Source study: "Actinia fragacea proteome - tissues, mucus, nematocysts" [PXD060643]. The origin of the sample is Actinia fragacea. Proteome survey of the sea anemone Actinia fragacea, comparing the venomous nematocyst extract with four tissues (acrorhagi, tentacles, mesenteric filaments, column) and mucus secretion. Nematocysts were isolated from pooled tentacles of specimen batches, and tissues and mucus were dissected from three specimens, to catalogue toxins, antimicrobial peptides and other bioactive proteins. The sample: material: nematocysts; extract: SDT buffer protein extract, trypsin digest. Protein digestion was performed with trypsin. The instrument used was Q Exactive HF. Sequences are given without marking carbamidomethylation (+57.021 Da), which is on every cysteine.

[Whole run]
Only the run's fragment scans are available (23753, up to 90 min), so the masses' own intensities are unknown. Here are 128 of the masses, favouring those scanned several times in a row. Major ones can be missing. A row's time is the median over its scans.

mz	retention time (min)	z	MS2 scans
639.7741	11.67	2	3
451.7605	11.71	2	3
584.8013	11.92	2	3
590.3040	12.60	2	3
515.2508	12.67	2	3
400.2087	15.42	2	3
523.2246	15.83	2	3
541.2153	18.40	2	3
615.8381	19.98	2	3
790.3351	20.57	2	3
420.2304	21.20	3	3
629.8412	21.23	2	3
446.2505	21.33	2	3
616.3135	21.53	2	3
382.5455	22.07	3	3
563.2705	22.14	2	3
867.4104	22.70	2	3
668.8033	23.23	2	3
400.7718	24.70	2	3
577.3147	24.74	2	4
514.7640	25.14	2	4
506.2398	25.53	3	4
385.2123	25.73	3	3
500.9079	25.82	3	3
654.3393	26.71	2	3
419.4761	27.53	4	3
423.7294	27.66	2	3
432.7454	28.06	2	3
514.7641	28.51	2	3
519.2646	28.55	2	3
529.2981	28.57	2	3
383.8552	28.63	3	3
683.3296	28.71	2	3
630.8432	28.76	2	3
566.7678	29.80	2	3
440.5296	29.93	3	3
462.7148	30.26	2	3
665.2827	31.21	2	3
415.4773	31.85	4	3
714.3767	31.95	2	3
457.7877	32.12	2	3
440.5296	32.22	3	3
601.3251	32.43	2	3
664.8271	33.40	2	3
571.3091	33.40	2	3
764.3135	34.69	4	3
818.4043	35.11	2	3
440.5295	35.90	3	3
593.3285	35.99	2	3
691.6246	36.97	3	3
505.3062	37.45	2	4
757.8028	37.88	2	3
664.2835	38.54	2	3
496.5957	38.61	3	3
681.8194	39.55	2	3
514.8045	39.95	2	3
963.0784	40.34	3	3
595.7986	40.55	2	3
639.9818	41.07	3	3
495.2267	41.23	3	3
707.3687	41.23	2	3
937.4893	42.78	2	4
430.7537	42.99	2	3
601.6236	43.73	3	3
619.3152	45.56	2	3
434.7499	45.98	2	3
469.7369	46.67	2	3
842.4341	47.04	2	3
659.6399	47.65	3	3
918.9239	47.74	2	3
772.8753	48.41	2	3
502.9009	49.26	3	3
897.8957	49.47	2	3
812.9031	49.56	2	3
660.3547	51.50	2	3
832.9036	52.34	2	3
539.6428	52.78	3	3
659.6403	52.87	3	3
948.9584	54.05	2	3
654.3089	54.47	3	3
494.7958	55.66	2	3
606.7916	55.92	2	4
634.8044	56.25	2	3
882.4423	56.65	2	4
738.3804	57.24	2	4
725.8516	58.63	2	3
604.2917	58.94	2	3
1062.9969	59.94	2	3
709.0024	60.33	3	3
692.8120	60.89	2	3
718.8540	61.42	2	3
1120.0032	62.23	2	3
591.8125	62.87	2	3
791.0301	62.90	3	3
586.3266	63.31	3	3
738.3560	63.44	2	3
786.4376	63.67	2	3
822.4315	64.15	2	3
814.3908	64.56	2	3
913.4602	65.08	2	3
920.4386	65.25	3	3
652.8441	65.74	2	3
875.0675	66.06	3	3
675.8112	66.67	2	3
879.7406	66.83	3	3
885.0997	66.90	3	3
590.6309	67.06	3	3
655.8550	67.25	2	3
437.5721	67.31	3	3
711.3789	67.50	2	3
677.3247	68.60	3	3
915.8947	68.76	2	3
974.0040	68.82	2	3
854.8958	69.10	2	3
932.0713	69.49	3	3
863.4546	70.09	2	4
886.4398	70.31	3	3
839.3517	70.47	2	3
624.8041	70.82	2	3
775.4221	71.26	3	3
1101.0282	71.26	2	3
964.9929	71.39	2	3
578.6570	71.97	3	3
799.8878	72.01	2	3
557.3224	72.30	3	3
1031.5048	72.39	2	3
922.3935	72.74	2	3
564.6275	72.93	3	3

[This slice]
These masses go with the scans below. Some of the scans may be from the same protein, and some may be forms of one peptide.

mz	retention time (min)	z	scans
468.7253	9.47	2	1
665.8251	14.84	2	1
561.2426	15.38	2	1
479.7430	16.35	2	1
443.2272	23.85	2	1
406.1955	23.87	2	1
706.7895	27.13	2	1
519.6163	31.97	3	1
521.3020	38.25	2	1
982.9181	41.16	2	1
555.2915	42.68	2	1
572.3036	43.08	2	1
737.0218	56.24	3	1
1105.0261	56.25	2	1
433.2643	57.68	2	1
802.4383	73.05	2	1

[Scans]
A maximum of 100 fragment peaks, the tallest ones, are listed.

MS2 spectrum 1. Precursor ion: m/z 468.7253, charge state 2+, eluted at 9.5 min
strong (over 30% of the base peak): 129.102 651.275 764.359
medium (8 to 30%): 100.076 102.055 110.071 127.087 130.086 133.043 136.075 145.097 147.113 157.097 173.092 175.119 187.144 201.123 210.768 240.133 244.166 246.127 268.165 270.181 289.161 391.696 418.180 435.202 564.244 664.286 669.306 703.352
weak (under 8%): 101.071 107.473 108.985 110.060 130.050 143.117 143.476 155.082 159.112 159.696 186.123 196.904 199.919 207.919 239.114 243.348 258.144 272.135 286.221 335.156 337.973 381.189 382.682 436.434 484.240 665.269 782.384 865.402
Identified fragments: 147.113 is y1 +K, 435.202 is y3 +CQ, 564.244 is y4 +E, 651.275 is y5 +S, 764.359 is y6 +L, 382.682 is y6(2+), 865.402 is y7 +T, 173.092 is b2 +AT, 129.102 is y1-18, 130.086 is y1-17, 258.144 is y2-17, 155.082 is b2-18, 268.165 is b3-18, 484.240 is b5-18, 145.097 is a2, 201.123 is int(LS), 101.071 is imm(Q), 102.055 is imm(E), 133.043 is imm(C(cam))
Peptide: ATLSECQK
Confidence: 99%
Next best: nothing close

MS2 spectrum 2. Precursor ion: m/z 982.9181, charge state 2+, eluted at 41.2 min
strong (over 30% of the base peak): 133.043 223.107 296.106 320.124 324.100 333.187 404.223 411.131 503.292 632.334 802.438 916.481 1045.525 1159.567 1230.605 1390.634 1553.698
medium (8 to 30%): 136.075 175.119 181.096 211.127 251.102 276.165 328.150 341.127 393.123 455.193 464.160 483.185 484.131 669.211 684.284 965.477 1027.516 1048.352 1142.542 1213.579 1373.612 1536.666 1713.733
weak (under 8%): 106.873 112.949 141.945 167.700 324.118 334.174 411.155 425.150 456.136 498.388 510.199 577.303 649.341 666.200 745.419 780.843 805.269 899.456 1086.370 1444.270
Identified fragments: 175.119 is y1 +R, 276.165 is y2 +T, 333.187 is y3 +G, 404.223 is y4 +A, 503.292 is y5 +V, 632.334 is y6 +E, 745.419 is y7 +I, 802.438 is y8 +G, 916.481 is y9 +N, 1045.525 is y10 +E, 1159.567 is y11 +N, 1230.605 is y12 +A, 1390.634 is y13 +C, 1553.698 is y14 +Y, 1713.733 is y15 +C, 251.102 is b2 +SY, 411.131 is b3 +C, 805.269 is b6 +YCA, 1048.352 is b8 +NE, 899.456 is y9-17, 1027.516 is y10-18, 1142.542 is y11-17, 1213.579 is y12-17, 1373.612 is y13-17, 1536.666 is y14-17, 393.123 is b3-18, 223.107 is a2, 296.106 is int(YC-28), 324.100 is int(YC), 484.131 is int(CYC), 133.043 is imm(C(cam)), 136.075 is imm(Y)
Peptide: SYCYCANENGIEVAGTR via the M+1 peak
Confidence: 99%
Next best: nothing close

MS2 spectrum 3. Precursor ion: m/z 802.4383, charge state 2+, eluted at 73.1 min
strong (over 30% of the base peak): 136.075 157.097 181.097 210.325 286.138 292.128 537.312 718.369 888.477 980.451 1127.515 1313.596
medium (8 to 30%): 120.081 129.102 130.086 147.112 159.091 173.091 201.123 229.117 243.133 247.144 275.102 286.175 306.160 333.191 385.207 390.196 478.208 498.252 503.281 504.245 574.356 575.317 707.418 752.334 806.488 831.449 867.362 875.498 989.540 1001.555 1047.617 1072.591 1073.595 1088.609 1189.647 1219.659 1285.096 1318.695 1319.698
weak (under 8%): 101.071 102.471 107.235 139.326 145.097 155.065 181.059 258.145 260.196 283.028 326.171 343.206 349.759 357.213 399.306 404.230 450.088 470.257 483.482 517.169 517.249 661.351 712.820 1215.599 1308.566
Identified fragments: 147.112 is y1 +K, 390.196 is y3 +NE, 503.281 is y4 +L, 661.351 is y6 +SA, 718.369 is y7 +G, 831.449 is y8 +I, 888.477 is y9 +G, 1001.555 is y10 +I, 1072.591 is y11 +A, 1219.659 is y12 +F, 157.097 is b2 +GV, 286.138 is b3 +E, 385.207 is b4 +V, 130.086 is y1-17, 129.102 is a2, 258.145 is a3, 357.213 is a4, 120.081 is imm(F), 1073.595 is y11 iso1
Peptide: GVEVFAIGIGSALNEK
Confidence: 99%
Next best: nothing close

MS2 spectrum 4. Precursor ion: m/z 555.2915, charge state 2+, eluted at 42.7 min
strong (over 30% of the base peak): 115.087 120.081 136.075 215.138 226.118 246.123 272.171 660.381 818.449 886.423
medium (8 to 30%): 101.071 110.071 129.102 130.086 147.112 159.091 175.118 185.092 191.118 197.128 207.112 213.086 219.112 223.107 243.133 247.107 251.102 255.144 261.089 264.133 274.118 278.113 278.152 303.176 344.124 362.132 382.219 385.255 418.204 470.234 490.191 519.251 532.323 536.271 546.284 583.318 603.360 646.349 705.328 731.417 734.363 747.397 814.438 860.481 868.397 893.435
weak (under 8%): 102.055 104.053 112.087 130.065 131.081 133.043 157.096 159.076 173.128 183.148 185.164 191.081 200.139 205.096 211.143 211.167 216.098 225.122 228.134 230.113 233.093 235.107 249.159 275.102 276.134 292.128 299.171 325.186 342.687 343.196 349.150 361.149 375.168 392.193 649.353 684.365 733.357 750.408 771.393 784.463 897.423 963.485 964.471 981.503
Identified fragments: 175.118 is y1 +R, 272.171 is y2 +P, 385.255 is y3 +I, 532.323 is y4 +F, 603.360 is y5 +A, 660.381 is y6 +G, 731.417 is y7 +A, 818.449 is y8 +S, 981.503 is y9 +Y, 292.128 is b2 +QY, 255.144 is y2-17, 274.118 is b2-18, 275.102 is b2-17, 361.149 is b3-18, 362.132 is b3-17, 490.191 is b5-17, 101.071 is a1, 264.133 is a2, 546.284 is precursor-18(2+), 216.098 is int(SAG), 276.134 is int(GAF), 112.087 is imm(R-17), 120.081 is imm(F), 136.075 is imm(Y)
Peptide: QYSAGAFIPR
Confidence: 99%
Next best: nothing close

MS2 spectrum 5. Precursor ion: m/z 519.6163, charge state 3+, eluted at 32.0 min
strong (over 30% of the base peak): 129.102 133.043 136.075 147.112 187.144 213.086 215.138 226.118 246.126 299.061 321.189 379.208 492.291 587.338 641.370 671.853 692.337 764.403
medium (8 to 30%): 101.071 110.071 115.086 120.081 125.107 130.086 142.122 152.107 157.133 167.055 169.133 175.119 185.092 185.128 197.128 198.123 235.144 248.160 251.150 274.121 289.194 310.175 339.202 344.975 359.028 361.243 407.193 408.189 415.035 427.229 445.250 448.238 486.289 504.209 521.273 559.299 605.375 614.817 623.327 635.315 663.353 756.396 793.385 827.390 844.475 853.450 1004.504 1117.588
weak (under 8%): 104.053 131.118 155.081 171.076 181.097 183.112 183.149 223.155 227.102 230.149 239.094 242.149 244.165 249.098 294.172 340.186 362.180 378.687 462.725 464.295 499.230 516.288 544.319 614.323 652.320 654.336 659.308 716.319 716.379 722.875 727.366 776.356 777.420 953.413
Identified fragments: 147.112 is y1 +K, 248.160 is y2 +T, 361.243 is y3 +L, 587.338 is y5 +PE, 294.172 is y5(2+), 716.379 is y6 +E, 844.475 is y7 +K, 1004.504 is y8 +C, 1117.588 is y9 +I, 559.299 is y9(2+), 623.327 is y10(2+) +Q, 671.853 is y11(2+) +P, 448.238 is y11(3+), 215.138 is b2 +LT, 129.102 is y1-18, 130.086 is y1-17, 230.149 is y2-18, 614.323 is y10-18(2+), 614.817 is y10-17(2+), 197.128 is b2-18, 187.144 is a2, 339.202 is int(PQI), 340.186 is int(PEL), 499.230 is int(PQIC), 101.071 is imm(Q), 133.043 is imm(C(cam))
Peptide: LTPQICKEPELTK
Confidence: 99%
Next best: nothing close
Probable second peptide in the scan: IQHILCTGNLCTK [z=3] - 242.149 is b2, 379.208 is b3, 408.189 is y3, 492.291 is b4, 521.273 is y4, 605.375 is b5, 635.315 is y5, 692.337 is y6, 793.385 is y7, 953.413 is y8

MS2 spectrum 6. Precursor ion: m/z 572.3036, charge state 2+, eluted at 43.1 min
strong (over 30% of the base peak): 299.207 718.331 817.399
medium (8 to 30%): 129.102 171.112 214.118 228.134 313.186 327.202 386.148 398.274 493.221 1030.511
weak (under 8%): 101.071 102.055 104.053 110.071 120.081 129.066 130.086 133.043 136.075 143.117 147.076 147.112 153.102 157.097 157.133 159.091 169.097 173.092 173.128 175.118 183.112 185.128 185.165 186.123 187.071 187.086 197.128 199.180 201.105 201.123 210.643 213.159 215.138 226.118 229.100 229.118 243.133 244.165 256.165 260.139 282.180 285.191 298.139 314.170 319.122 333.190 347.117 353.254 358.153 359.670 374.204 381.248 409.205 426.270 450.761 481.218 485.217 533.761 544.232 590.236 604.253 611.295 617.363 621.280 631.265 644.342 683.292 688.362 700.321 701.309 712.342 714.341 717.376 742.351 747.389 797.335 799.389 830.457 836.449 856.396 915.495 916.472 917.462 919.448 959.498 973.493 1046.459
Identified fragments: 147.112 is y1 +K, 333.190 is y2 +W, 493.221 is y3 +C, 621.280 is y4 +Q, 718.331 is y5 +P, 359.670 is y5(2+), 817.399 is y6 +V, 409.205 is y6(2+), 916.472 is y7 +V, 973.493 is y8 +G, 1030.511 is y9 +G, 171.112 is b2 +LG, 228.134 is b3 +G, 327.202 is b4 +V, 426.270 is b5 +V, 129.102 is y1-18, 130.086 is y1-17, 604.253 is y4-17, 701.309 is y5-17, 153.102 is b2-18, 143.117 is a2, 299.207 is a4, 398.274 is a5, 157.097 is int(GV), 197.128 is int(VP), 214.118 is int(GGV), 226.118 is int(PQ), 256.165 is int(GVV), 313.186 is int(GGVV), 319.122 is int(CW-28), 347.117 is int(CW), 386.148 is int(PQC), 485.217 is int(VPQC), 101.071 is imm(Q), 133.043 is imm(C(cam)), 159.091 is imm(W)
Peptide: LGGVVPQCWK
Confidence: 99%
Next best: nothing close

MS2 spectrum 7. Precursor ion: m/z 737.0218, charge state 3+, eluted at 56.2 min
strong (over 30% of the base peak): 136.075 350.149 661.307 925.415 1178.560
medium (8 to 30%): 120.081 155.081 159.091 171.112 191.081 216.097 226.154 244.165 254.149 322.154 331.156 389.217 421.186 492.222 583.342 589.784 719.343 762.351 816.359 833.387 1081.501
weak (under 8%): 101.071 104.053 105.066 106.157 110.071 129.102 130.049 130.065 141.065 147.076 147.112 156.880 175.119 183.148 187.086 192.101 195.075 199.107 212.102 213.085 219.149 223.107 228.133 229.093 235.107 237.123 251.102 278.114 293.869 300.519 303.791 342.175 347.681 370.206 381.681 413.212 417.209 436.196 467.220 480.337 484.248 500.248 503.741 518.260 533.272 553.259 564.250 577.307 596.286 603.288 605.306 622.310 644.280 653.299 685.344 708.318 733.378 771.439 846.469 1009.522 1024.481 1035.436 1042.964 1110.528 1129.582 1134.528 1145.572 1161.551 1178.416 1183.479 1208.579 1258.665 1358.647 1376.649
Identified fragments: 175.119 is y1 +R, 436.196 is y3 +CT, 564.250 is y4 +Q, 661.307 is y5 +P, 331.156 is y5(2+), 762.351 is y6 +T, 381.681 is y6(2+), 925.415 is y7 +Y, 1024.481 is y8 +V, 1081.501 is y9 +G, 1178.560 is y10 +P, 589.784 is y10(2+), 1376.649 is y12 +PT, 350.149 is b2 +YW, 421.186 is b3 +A, 492.222 is b4 +A, 605.306 is b5 +I, 719.343 is b6 +N, 833.387 is b7 +N, 644.280 is y5-17, 503.741 is y8-18(2+), 1358.647 is y12-18, 816.359 is b7-17, 1110.528 is b10-18, 322.154 is a2, 577.307 is a5, 155.081 is int(PG), 171.112 is int(PT-28), 199.107 is int(PT), 212.102 is int(NP), 228.133 is int(IN), 229.093 is int(NN), 254.149 is int(PGV), 342.175 is int(INN), 370.206 is int(AAIN), 413.212 is int(AINN), 417.209 is int(PGVY), 518.260 is int(PGVYT), 101.071 is imm(Q), 136.075 is imm(Y), 159.091 is imm(W)
Peptide: YWAAINNPTPGVYTPQCTR
Confidence: 99%
Next best: nothing close

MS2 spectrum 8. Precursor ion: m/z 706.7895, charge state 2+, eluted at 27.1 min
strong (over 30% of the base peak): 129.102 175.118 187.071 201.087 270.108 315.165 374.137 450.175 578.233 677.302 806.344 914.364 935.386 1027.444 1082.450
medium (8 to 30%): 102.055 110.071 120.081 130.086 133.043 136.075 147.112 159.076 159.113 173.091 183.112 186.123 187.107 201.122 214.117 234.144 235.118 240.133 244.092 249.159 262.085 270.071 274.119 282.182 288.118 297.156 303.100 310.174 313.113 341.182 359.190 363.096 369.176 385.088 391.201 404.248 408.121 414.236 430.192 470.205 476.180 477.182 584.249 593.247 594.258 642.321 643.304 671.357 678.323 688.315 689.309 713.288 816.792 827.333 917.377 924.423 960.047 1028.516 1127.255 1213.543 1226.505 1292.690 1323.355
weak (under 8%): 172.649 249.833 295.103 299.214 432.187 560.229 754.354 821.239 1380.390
Identified fragments: 175.118 is y1 +R, 450.175 is y3 +CD, 578.233 is y4 +Q, 677.302 is y5 +V, 806.344 is y6 +E, 935.386 is y7 +E, 1082.450 is y8 +F, 1226.505 is y10 +GS, 187.071 is b2 +AD, 244.092 is b3 +G, 917.377 is y7-18, 313.113 is b4-18, 159.076 is a2, 102.055 is imm(E), 120.081 is imm(F), 133.043 is imm(C(cam))
Peptide: ADGSFEEVQCDR
Confidence: 99%
Next best: nothing close
Probable second peptide in the scan: AESVLSNENCYK [z=2] - 147.112 is y1, 201.087 is b2, 288.118 is b3, 310.174 is y2, 470.205 is y3, 584.249 is y4, 713.288 is y5, 827.333 is y6, 914.364 is y7, 1027.444 is y8, 1213.543 is y10

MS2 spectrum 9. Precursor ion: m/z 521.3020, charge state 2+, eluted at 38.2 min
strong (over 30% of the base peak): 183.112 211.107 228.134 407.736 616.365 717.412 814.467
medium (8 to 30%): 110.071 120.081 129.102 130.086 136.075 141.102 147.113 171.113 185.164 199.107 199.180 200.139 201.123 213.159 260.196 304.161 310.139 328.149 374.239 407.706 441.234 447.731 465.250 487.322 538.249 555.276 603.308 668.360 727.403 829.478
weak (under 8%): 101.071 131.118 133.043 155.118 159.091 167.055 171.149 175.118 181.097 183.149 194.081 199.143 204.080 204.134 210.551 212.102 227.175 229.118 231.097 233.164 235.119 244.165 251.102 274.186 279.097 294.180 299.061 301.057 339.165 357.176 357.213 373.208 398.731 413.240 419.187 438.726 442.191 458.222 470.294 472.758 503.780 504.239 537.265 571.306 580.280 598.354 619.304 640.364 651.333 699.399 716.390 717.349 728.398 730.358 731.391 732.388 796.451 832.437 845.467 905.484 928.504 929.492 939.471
Identified fragments: 147.113 is y1 +K, 260.196 is y2 +I, 374.239 is y3 +N, 487.322 is y4 +I, 244.165 is y4(2+), 616.365 is y5 +E, 717.412 is y6 +T, 814.467 is y7 +P, 407.736 is y7(2+), 928.504 is y8 +N, 228.134 is b2 +LN, 555.276 is b5 +PTE, 668.360 is b6 +I, 129.102 is y1-18, 130.086 is y1-17, 357.213 is y3-17, 470.294 is y4-17, 598.354 is y5-18, 699.399 is y6-18, 796.451 is y7-18, 398.731 is y7-18(2+), 211.107 is b2-17, 537.265 is b5-18, 538.249 is b5-17, 651.333 is b6-17, 200.139 is a2, 640.364 is a6, 171.113 is int(PT-28), 181.097 is int(PT-18), 199.107 is int(PT), 212.102 is int(NP), 231.097 is int(TE), 310.139 is int(PTE-18), 328.149 is int(PTE), 339.165 is int(EIN-18), 357.176 is int(EIN), 441.234 is int(PTEI), 442.191 is int(NPTE), 458.222 is int(TEIN)
Peptide: LNPTEINIK
Confidence: 99%
Next best: nothing close

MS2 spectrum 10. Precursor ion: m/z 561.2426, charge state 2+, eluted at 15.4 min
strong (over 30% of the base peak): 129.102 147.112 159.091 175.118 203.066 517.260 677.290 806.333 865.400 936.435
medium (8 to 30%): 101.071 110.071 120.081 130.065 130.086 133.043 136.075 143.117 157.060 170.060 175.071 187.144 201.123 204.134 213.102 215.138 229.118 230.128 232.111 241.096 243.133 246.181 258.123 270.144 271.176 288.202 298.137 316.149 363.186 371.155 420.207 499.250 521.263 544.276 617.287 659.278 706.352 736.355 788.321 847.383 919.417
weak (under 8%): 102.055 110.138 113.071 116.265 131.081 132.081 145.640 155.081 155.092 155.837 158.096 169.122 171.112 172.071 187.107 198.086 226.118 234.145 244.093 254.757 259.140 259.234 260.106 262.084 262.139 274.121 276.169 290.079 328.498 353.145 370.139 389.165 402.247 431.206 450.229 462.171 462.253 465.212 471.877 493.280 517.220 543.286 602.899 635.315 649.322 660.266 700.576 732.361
Identified fragments: 147.112 is y1 +K, 262.139 is y2 +D, 363.186 is y3 +T, 420.207 is y4 +G, 517.260 is y5 +P, 677.290 is y6 +C, 806.333 is y7 +E, 919.417 is y8 +I, 203.066 is b2 +SD, 316.149 is b3 +I, 129.102 is y1-18, 130.086 is y1-17, 499.250 is y5-18, 659.278 is y6-18, 660.266 is y6-17, 788.321 is y7-18, 298.137 is b3-18, 175.071 is a2, 371.155 is int(PGTD), 102.055 is imm(E), 133.043 is imm(C(cam))
Peptide: SDIECPGTDK
Confidence: 99%
Next best: nothing close

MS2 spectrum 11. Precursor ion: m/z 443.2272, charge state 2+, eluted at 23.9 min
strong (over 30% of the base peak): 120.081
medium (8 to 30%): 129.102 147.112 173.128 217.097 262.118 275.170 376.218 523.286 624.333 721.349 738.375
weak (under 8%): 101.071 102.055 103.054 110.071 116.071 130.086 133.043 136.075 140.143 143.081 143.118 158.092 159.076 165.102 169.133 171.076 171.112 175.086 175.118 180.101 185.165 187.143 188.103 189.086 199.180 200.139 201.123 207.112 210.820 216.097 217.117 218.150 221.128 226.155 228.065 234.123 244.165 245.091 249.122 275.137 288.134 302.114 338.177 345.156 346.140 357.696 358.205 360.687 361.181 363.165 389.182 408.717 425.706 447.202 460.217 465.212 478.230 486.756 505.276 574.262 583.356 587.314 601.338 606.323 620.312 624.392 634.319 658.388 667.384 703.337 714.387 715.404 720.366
Identified fragments: 147.112 is y1 +K, 218.150 is y2 +A, 275.170 is y3 +G, 376.218 is y4 +T, 523.286 is y5 +F, 624.333 is y6 +T, 738.375 is y7 +N, 262.118 is b2 +FN, 363.165 is b3 +T, 129.102 is y1-18, 130.086 is y1-17, 200.139 is y2-18, 201.123 is y2-17, 358.205 is y4-18, 180.101 is y4-17(2+), 505.276 is y5-18, 606.323 is y6-18, 720.366 is y7-18, 721.349 is y7-17, 360.687 is y7-18(2+), 361.181 is y7-17(2+), 245.091 is b2-17, 345.156 is b3-18, 346.140 is b3-17, 234.123 is a2, 159.076 is int(TG), 188.103 is int(NT-28), 216.097 is int(NT), 221.128 is int(TF-28), 249.122 is int(TF), 120.081 is imm(F)
Peptide: FNTFTGAK
Confidence: 99%
Next best: nothing close

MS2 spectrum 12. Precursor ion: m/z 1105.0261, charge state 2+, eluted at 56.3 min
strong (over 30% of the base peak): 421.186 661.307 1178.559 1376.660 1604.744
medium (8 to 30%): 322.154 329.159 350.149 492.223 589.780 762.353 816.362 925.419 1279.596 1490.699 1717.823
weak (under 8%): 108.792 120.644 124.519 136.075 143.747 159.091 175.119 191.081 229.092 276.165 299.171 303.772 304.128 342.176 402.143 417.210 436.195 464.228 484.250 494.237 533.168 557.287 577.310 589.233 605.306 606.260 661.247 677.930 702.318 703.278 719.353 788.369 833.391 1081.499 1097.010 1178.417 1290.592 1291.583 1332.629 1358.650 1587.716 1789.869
The same neutral mass as scan 7, at another charge and at about the same time. Shared peaks include scan 7's y3, y5, y6, y7, y9, y10, y10(2+) and y12.
Identified fragments: 175.119 is y1 +R, 276.165 is y2 +T, 436.195 is y3 +C, 661.307 is y5 +PQ, 762.353 is y6 +T, 925.419 is y7 +Y, 1081.499 is y9 +GV, 1178.559 is y10 +P, 589.780 is y10(2+), 1279.596 is y11 +T, 1376.660 is y12 +P, 1490.699 is y13 +N, 1604.744 is y14 +N, 1717.823 is y15 +I, 350.149 is b2 +YW, 421.186 is b3 +A, 492.223 is b4 +A, 605.306 is b5 +I, 719.353 is b6 +N, 833.391 is b7 +N, 1358.650 is y12-18, 1587.716 is y14-17, 702.318 is b6-17, 816.362 is b7-17, 322.154 is a2, 464.228 is a4, 577.310 is a5, 229.092 is int(NN), 299.171 is int(AIN), 329.159 is int(WAA), 342.176 is int(INN), 417.210 is int(PGVY), 136.075 is imm(Y), 159.091 is imm(W)
Peptide: YWAAINNPTPGVYTPQCTR
Confidence: 99%
Next best: nothing close

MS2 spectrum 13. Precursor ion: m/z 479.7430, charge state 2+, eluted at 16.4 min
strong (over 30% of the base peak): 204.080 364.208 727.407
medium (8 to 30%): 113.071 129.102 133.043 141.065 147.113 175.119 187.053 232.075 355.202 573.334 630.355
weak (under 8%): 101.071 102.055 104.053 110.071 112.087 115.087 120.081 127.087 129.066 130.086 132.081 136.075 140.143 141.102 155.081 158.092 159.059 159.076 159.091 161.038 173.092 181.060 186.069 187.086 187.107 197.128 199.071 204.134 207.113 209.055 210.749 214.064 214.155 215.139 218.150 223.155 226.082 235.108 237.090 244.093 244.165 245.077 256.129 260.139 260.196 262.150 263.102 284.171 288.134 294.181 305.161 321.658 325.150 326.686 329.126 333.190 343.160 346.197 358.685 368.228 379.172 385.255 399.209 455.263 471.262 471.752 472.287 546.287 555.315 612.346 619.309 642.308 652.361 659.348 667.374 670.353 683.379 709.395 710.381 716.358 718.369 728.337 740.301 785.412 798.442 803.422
Identified fragments: 175.119 is y1 +R, 385.255 is y3 +PI, 472.287 is y4 +S, 573.334 is y5 +T, 630.355 is y6 +G, 727.407 is y7 +P, 364.208 is y7(2+), 798.442 is y8 +A, 232.075 is b2 +CA, 329.126 is b3 +P, 158.092 is y1-17, 368.228 is y3-17, 455.263 is y4-17, 612.346 is y6-18, 709.395 is y7-18, 710.381 is y7-17, 355.202 is y7-18(2+), 214.064 is b2-18, 133.043 is a1, 204.080 is a2, 127.087 is int(PG-28), 141.065 is int(GT-18), 155.081 is int(PG), 159.076 is int(GT), 256.129 is int(PGT), 343.160 is int(PGTS), 112.087 is imm(R-17)
Peptide: CAPGTSPIR
Confidence: 99%
Next best: nothing close

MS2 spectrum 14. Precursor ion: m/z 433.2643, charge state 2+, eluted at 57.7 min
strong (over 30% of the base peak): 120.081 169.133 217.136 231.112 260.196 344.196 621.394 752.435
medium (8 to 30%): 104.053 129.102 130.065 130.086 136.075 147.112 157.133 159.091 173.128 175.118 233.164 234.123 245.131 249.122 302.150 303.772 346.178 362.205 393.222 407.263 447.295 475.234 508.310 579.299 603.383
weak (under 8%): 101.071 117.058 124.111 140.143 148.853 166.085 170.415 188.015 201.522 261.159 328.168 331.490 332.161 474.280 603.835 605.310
Identified fragments: 147.112 is y1 +K, 260.196 is y2 +I, 407.263 is y3 +F, 508.310 is y4 +T, 621.394 is y5 +L, 752.435 is y6 +M, 245.131 is b2 +IM, 129.102 is y1-18, 130.086 is y1-17, 603.383 is y5-18, 217.136 is a2, 231.112 is int(TF-18), 233.164 is int(FI-28), 249.122 is int(TF), 261.159 is int(FI), 328.168 is int(MLT-18), 344.196 is int(LTF-18), 346.178 is int(MLT), 362.205 is int(LTF), 104.053 is imm(M), 120.081 is imm(F)
Peptide: IMLTFIK
Confidence: 99%
Next best: nothing close

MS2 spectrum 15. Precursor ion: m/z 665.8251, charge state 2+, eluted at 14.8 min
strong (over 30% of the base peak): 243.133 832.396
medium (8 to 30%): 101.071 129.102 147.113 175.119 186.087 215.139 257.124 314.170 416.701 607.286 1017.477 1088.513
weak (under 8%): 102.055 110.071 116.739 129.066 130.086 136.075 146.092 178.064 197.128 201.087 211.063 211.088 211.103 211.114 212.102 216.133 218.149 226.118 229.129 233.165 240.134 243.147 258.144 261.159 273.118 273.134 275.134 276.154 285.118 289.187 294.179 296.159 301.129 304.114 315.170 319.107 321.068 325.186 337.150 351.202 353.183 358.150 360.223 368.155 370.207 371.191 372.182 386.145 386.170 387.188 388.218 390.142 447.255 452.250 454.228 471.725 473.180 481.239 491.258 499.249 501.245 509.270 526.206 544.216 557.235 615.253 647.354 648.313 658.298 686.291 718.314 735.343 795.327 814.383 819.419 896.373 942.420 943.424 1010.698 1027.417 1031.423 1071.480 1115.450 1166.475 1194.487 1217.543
Identified fragments: 147.113 is y1 +K, 218.149 is y2 +A, 289.187 is y3 +A, 360.223 is y4 +A, 447.255 is y5 +S, 607.286 is y6 +C, 735.343 is y7 +Q, 832.396 is y8 +P, 416.701 is y8(2+), 1017.477 is y10 +GQ, 1088.513 is y11 +A, 243.133 is b2 +LE, 314.170 is b3 +A, 371.191 is b4 +G, 499.249 is b5 +Q, 129.102 is y1-18, 130.086 is y1-17, 718.314 is y7-17, 814.383 is y8-18, 943.424 is y9-17, 471.725 is y9-18(2+), 1071.480 is y11-17, 296.159 is b3-18, 353.183 is b4-18, 481.239 is b5-18, 215.139 is a2, 129.066 is int(AG), 186.087 is int(GQ), 201.087 is int(EA), 226.118 is int(QP), 257.124 is int(AGQ), 319.107 is int(CSA), 390.142 is int(CSAA), 473.180 is int(PQCS), 544.216 is int(PQCSA), 615.253 is int(PQCSAA), 101.071 is imm(Q), 102.055 is imm(E)
Peptide: LEAGQPQCSAAAK
Confidence: 99%
Next best: nothing close
Probable second peptide in the scan: SDTMTTEECTR [z=2] - 175.119 is y1, 304.114 is b3, 795.327 is y6, 896.373 is y7, 1027.417 is y8

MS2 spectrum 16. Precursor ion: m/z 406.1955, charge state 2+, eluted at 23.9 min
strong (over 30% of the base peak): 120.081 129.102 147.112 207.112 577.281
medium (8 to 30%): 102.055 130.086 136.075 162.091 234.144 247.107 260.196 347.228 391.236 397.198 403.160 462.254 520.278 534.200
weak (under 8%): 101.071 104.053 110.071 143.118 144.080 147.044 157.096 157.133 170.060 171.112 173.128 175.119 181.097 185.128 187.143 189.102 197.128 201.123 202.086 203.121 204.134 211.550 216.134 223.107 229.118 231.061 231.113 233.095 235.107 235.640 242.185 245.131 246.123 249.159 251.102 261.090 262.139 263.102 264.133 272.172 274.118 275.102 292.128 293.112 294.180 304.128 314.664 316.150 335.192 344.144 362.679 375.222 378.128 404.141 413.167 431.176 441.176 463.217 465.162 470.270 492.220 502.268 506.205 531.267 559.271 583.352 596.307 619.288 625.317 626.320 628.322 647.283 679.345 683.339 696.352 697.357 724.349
Identified fragments: 147.112 is y1 +K, 234.144 is y2 +S, 347.228 is y3 +L, 462.254 is y4 +D, 577.281 is y5 +D, 724.349 is y6 +F, 362.679 is y6(2+), 235.107 is b2 +SF, 465.162 is b4 +DD, 129.102 is y1-18, 130.086 is y1-17, 216.134 is y2-18, 559.271 is y5-18, 207.112 is a2, 173.128 is int(LS-28), 201.123 is int(LS), 229.118 is int(DL), 231.061 is int(DD), 263.102 is int(FD), 316.150 is int(DLS), 344.144 is int(DDL), 378.128 is int(FDD), 431.176 is int(DDLS), 120.081 is imm(F)
Peptide: SFDDLSK
Confidence: 99%
Next best: nothing close

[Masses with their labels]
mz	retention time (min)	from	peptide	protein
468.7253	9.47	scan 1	ATLSECQK	Uncharacterized protein LOC116307005 (A0A6P8J4T9)
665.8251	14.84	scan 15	LEAGQPQCSAAAK	Uncharacterized protein LOC116307005 (A0A6P8J4T9)
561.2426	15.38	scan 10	SDIECPGTDK	Uncharacterized protein LOC116307005 (A0A6P8J4T9)
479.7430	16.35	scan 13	CAPGTSPIR	Uncharacterized protein LOC116307005 (A0A6P8J4T9)
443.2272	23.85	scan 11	FNTFTGAK	Uncharacterized protein LOC116307005 (A0A6P8J4T9)
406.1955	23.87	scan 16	SFDDLSK	Uncharacterized protein LOC116307005 (A0A6P8J4T9)
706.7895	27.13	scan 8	ADGSFEEVQCDR	Uncharacterized protein LOC116307005 (A0A6P8J4T9)
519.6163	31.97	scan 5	LTPQICKEPELTK	Uncharacterized protein LOC116307005 (A0A6P8J4T9)
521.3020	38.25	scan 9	LNPTEINIK	Uncharacterized protein LOC116307005 (A0A6P8J4T9)
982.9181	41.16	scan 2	SYCYCANENGIEVAGTR via the M+1 peak	Uncharacterized protein LOC116307005 (A0A6P8J4T9)
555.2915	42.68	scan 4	QYSAGAFIPR	Uncharacterized protein LOC116307005 (A0A6P8J4T9)
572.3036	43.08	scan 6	LGGVVPQCWK	Uncharacterized protein LOC116307005 (A0A6P8J4T9)
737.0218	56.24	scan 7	YWAAINNPTPGVYTPQCTR	Uncharacterized protein LOC116307005 (A0A6P8J4T9)
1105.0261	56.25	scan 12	YWAAINNPTPGVYTPQCTR	Uncharacterized protein LOC116307005 (A0A6P8J4T9)
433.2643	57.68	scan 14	IMLTFIK	Uncharacterized protein LOC116307005 (A0A6P8J4T9)
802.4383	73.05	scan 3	GVEVFAIGIGSALNEK	Uncharacterized protein LOC116307005 (A0A6P8J4T9)

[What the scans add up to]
- Scans 1, 2, 3, 4, 5, 6, 7, 8, 9, 10, 11, 12, 13, 14, 15 and 16: 15 peptides of Uncharacterized protein LOC116307005 (LOC116307005, A0A6P8J4T9, Actinia tenebrosa). These scans cover residues 55-64, 389-395, 425-441, 508-523, 540-546, 551-563, 617-629, 793-804, 833-842, 914-932, 1154-1163, 1178-1194 and 1216-1232 of its 7743 residues.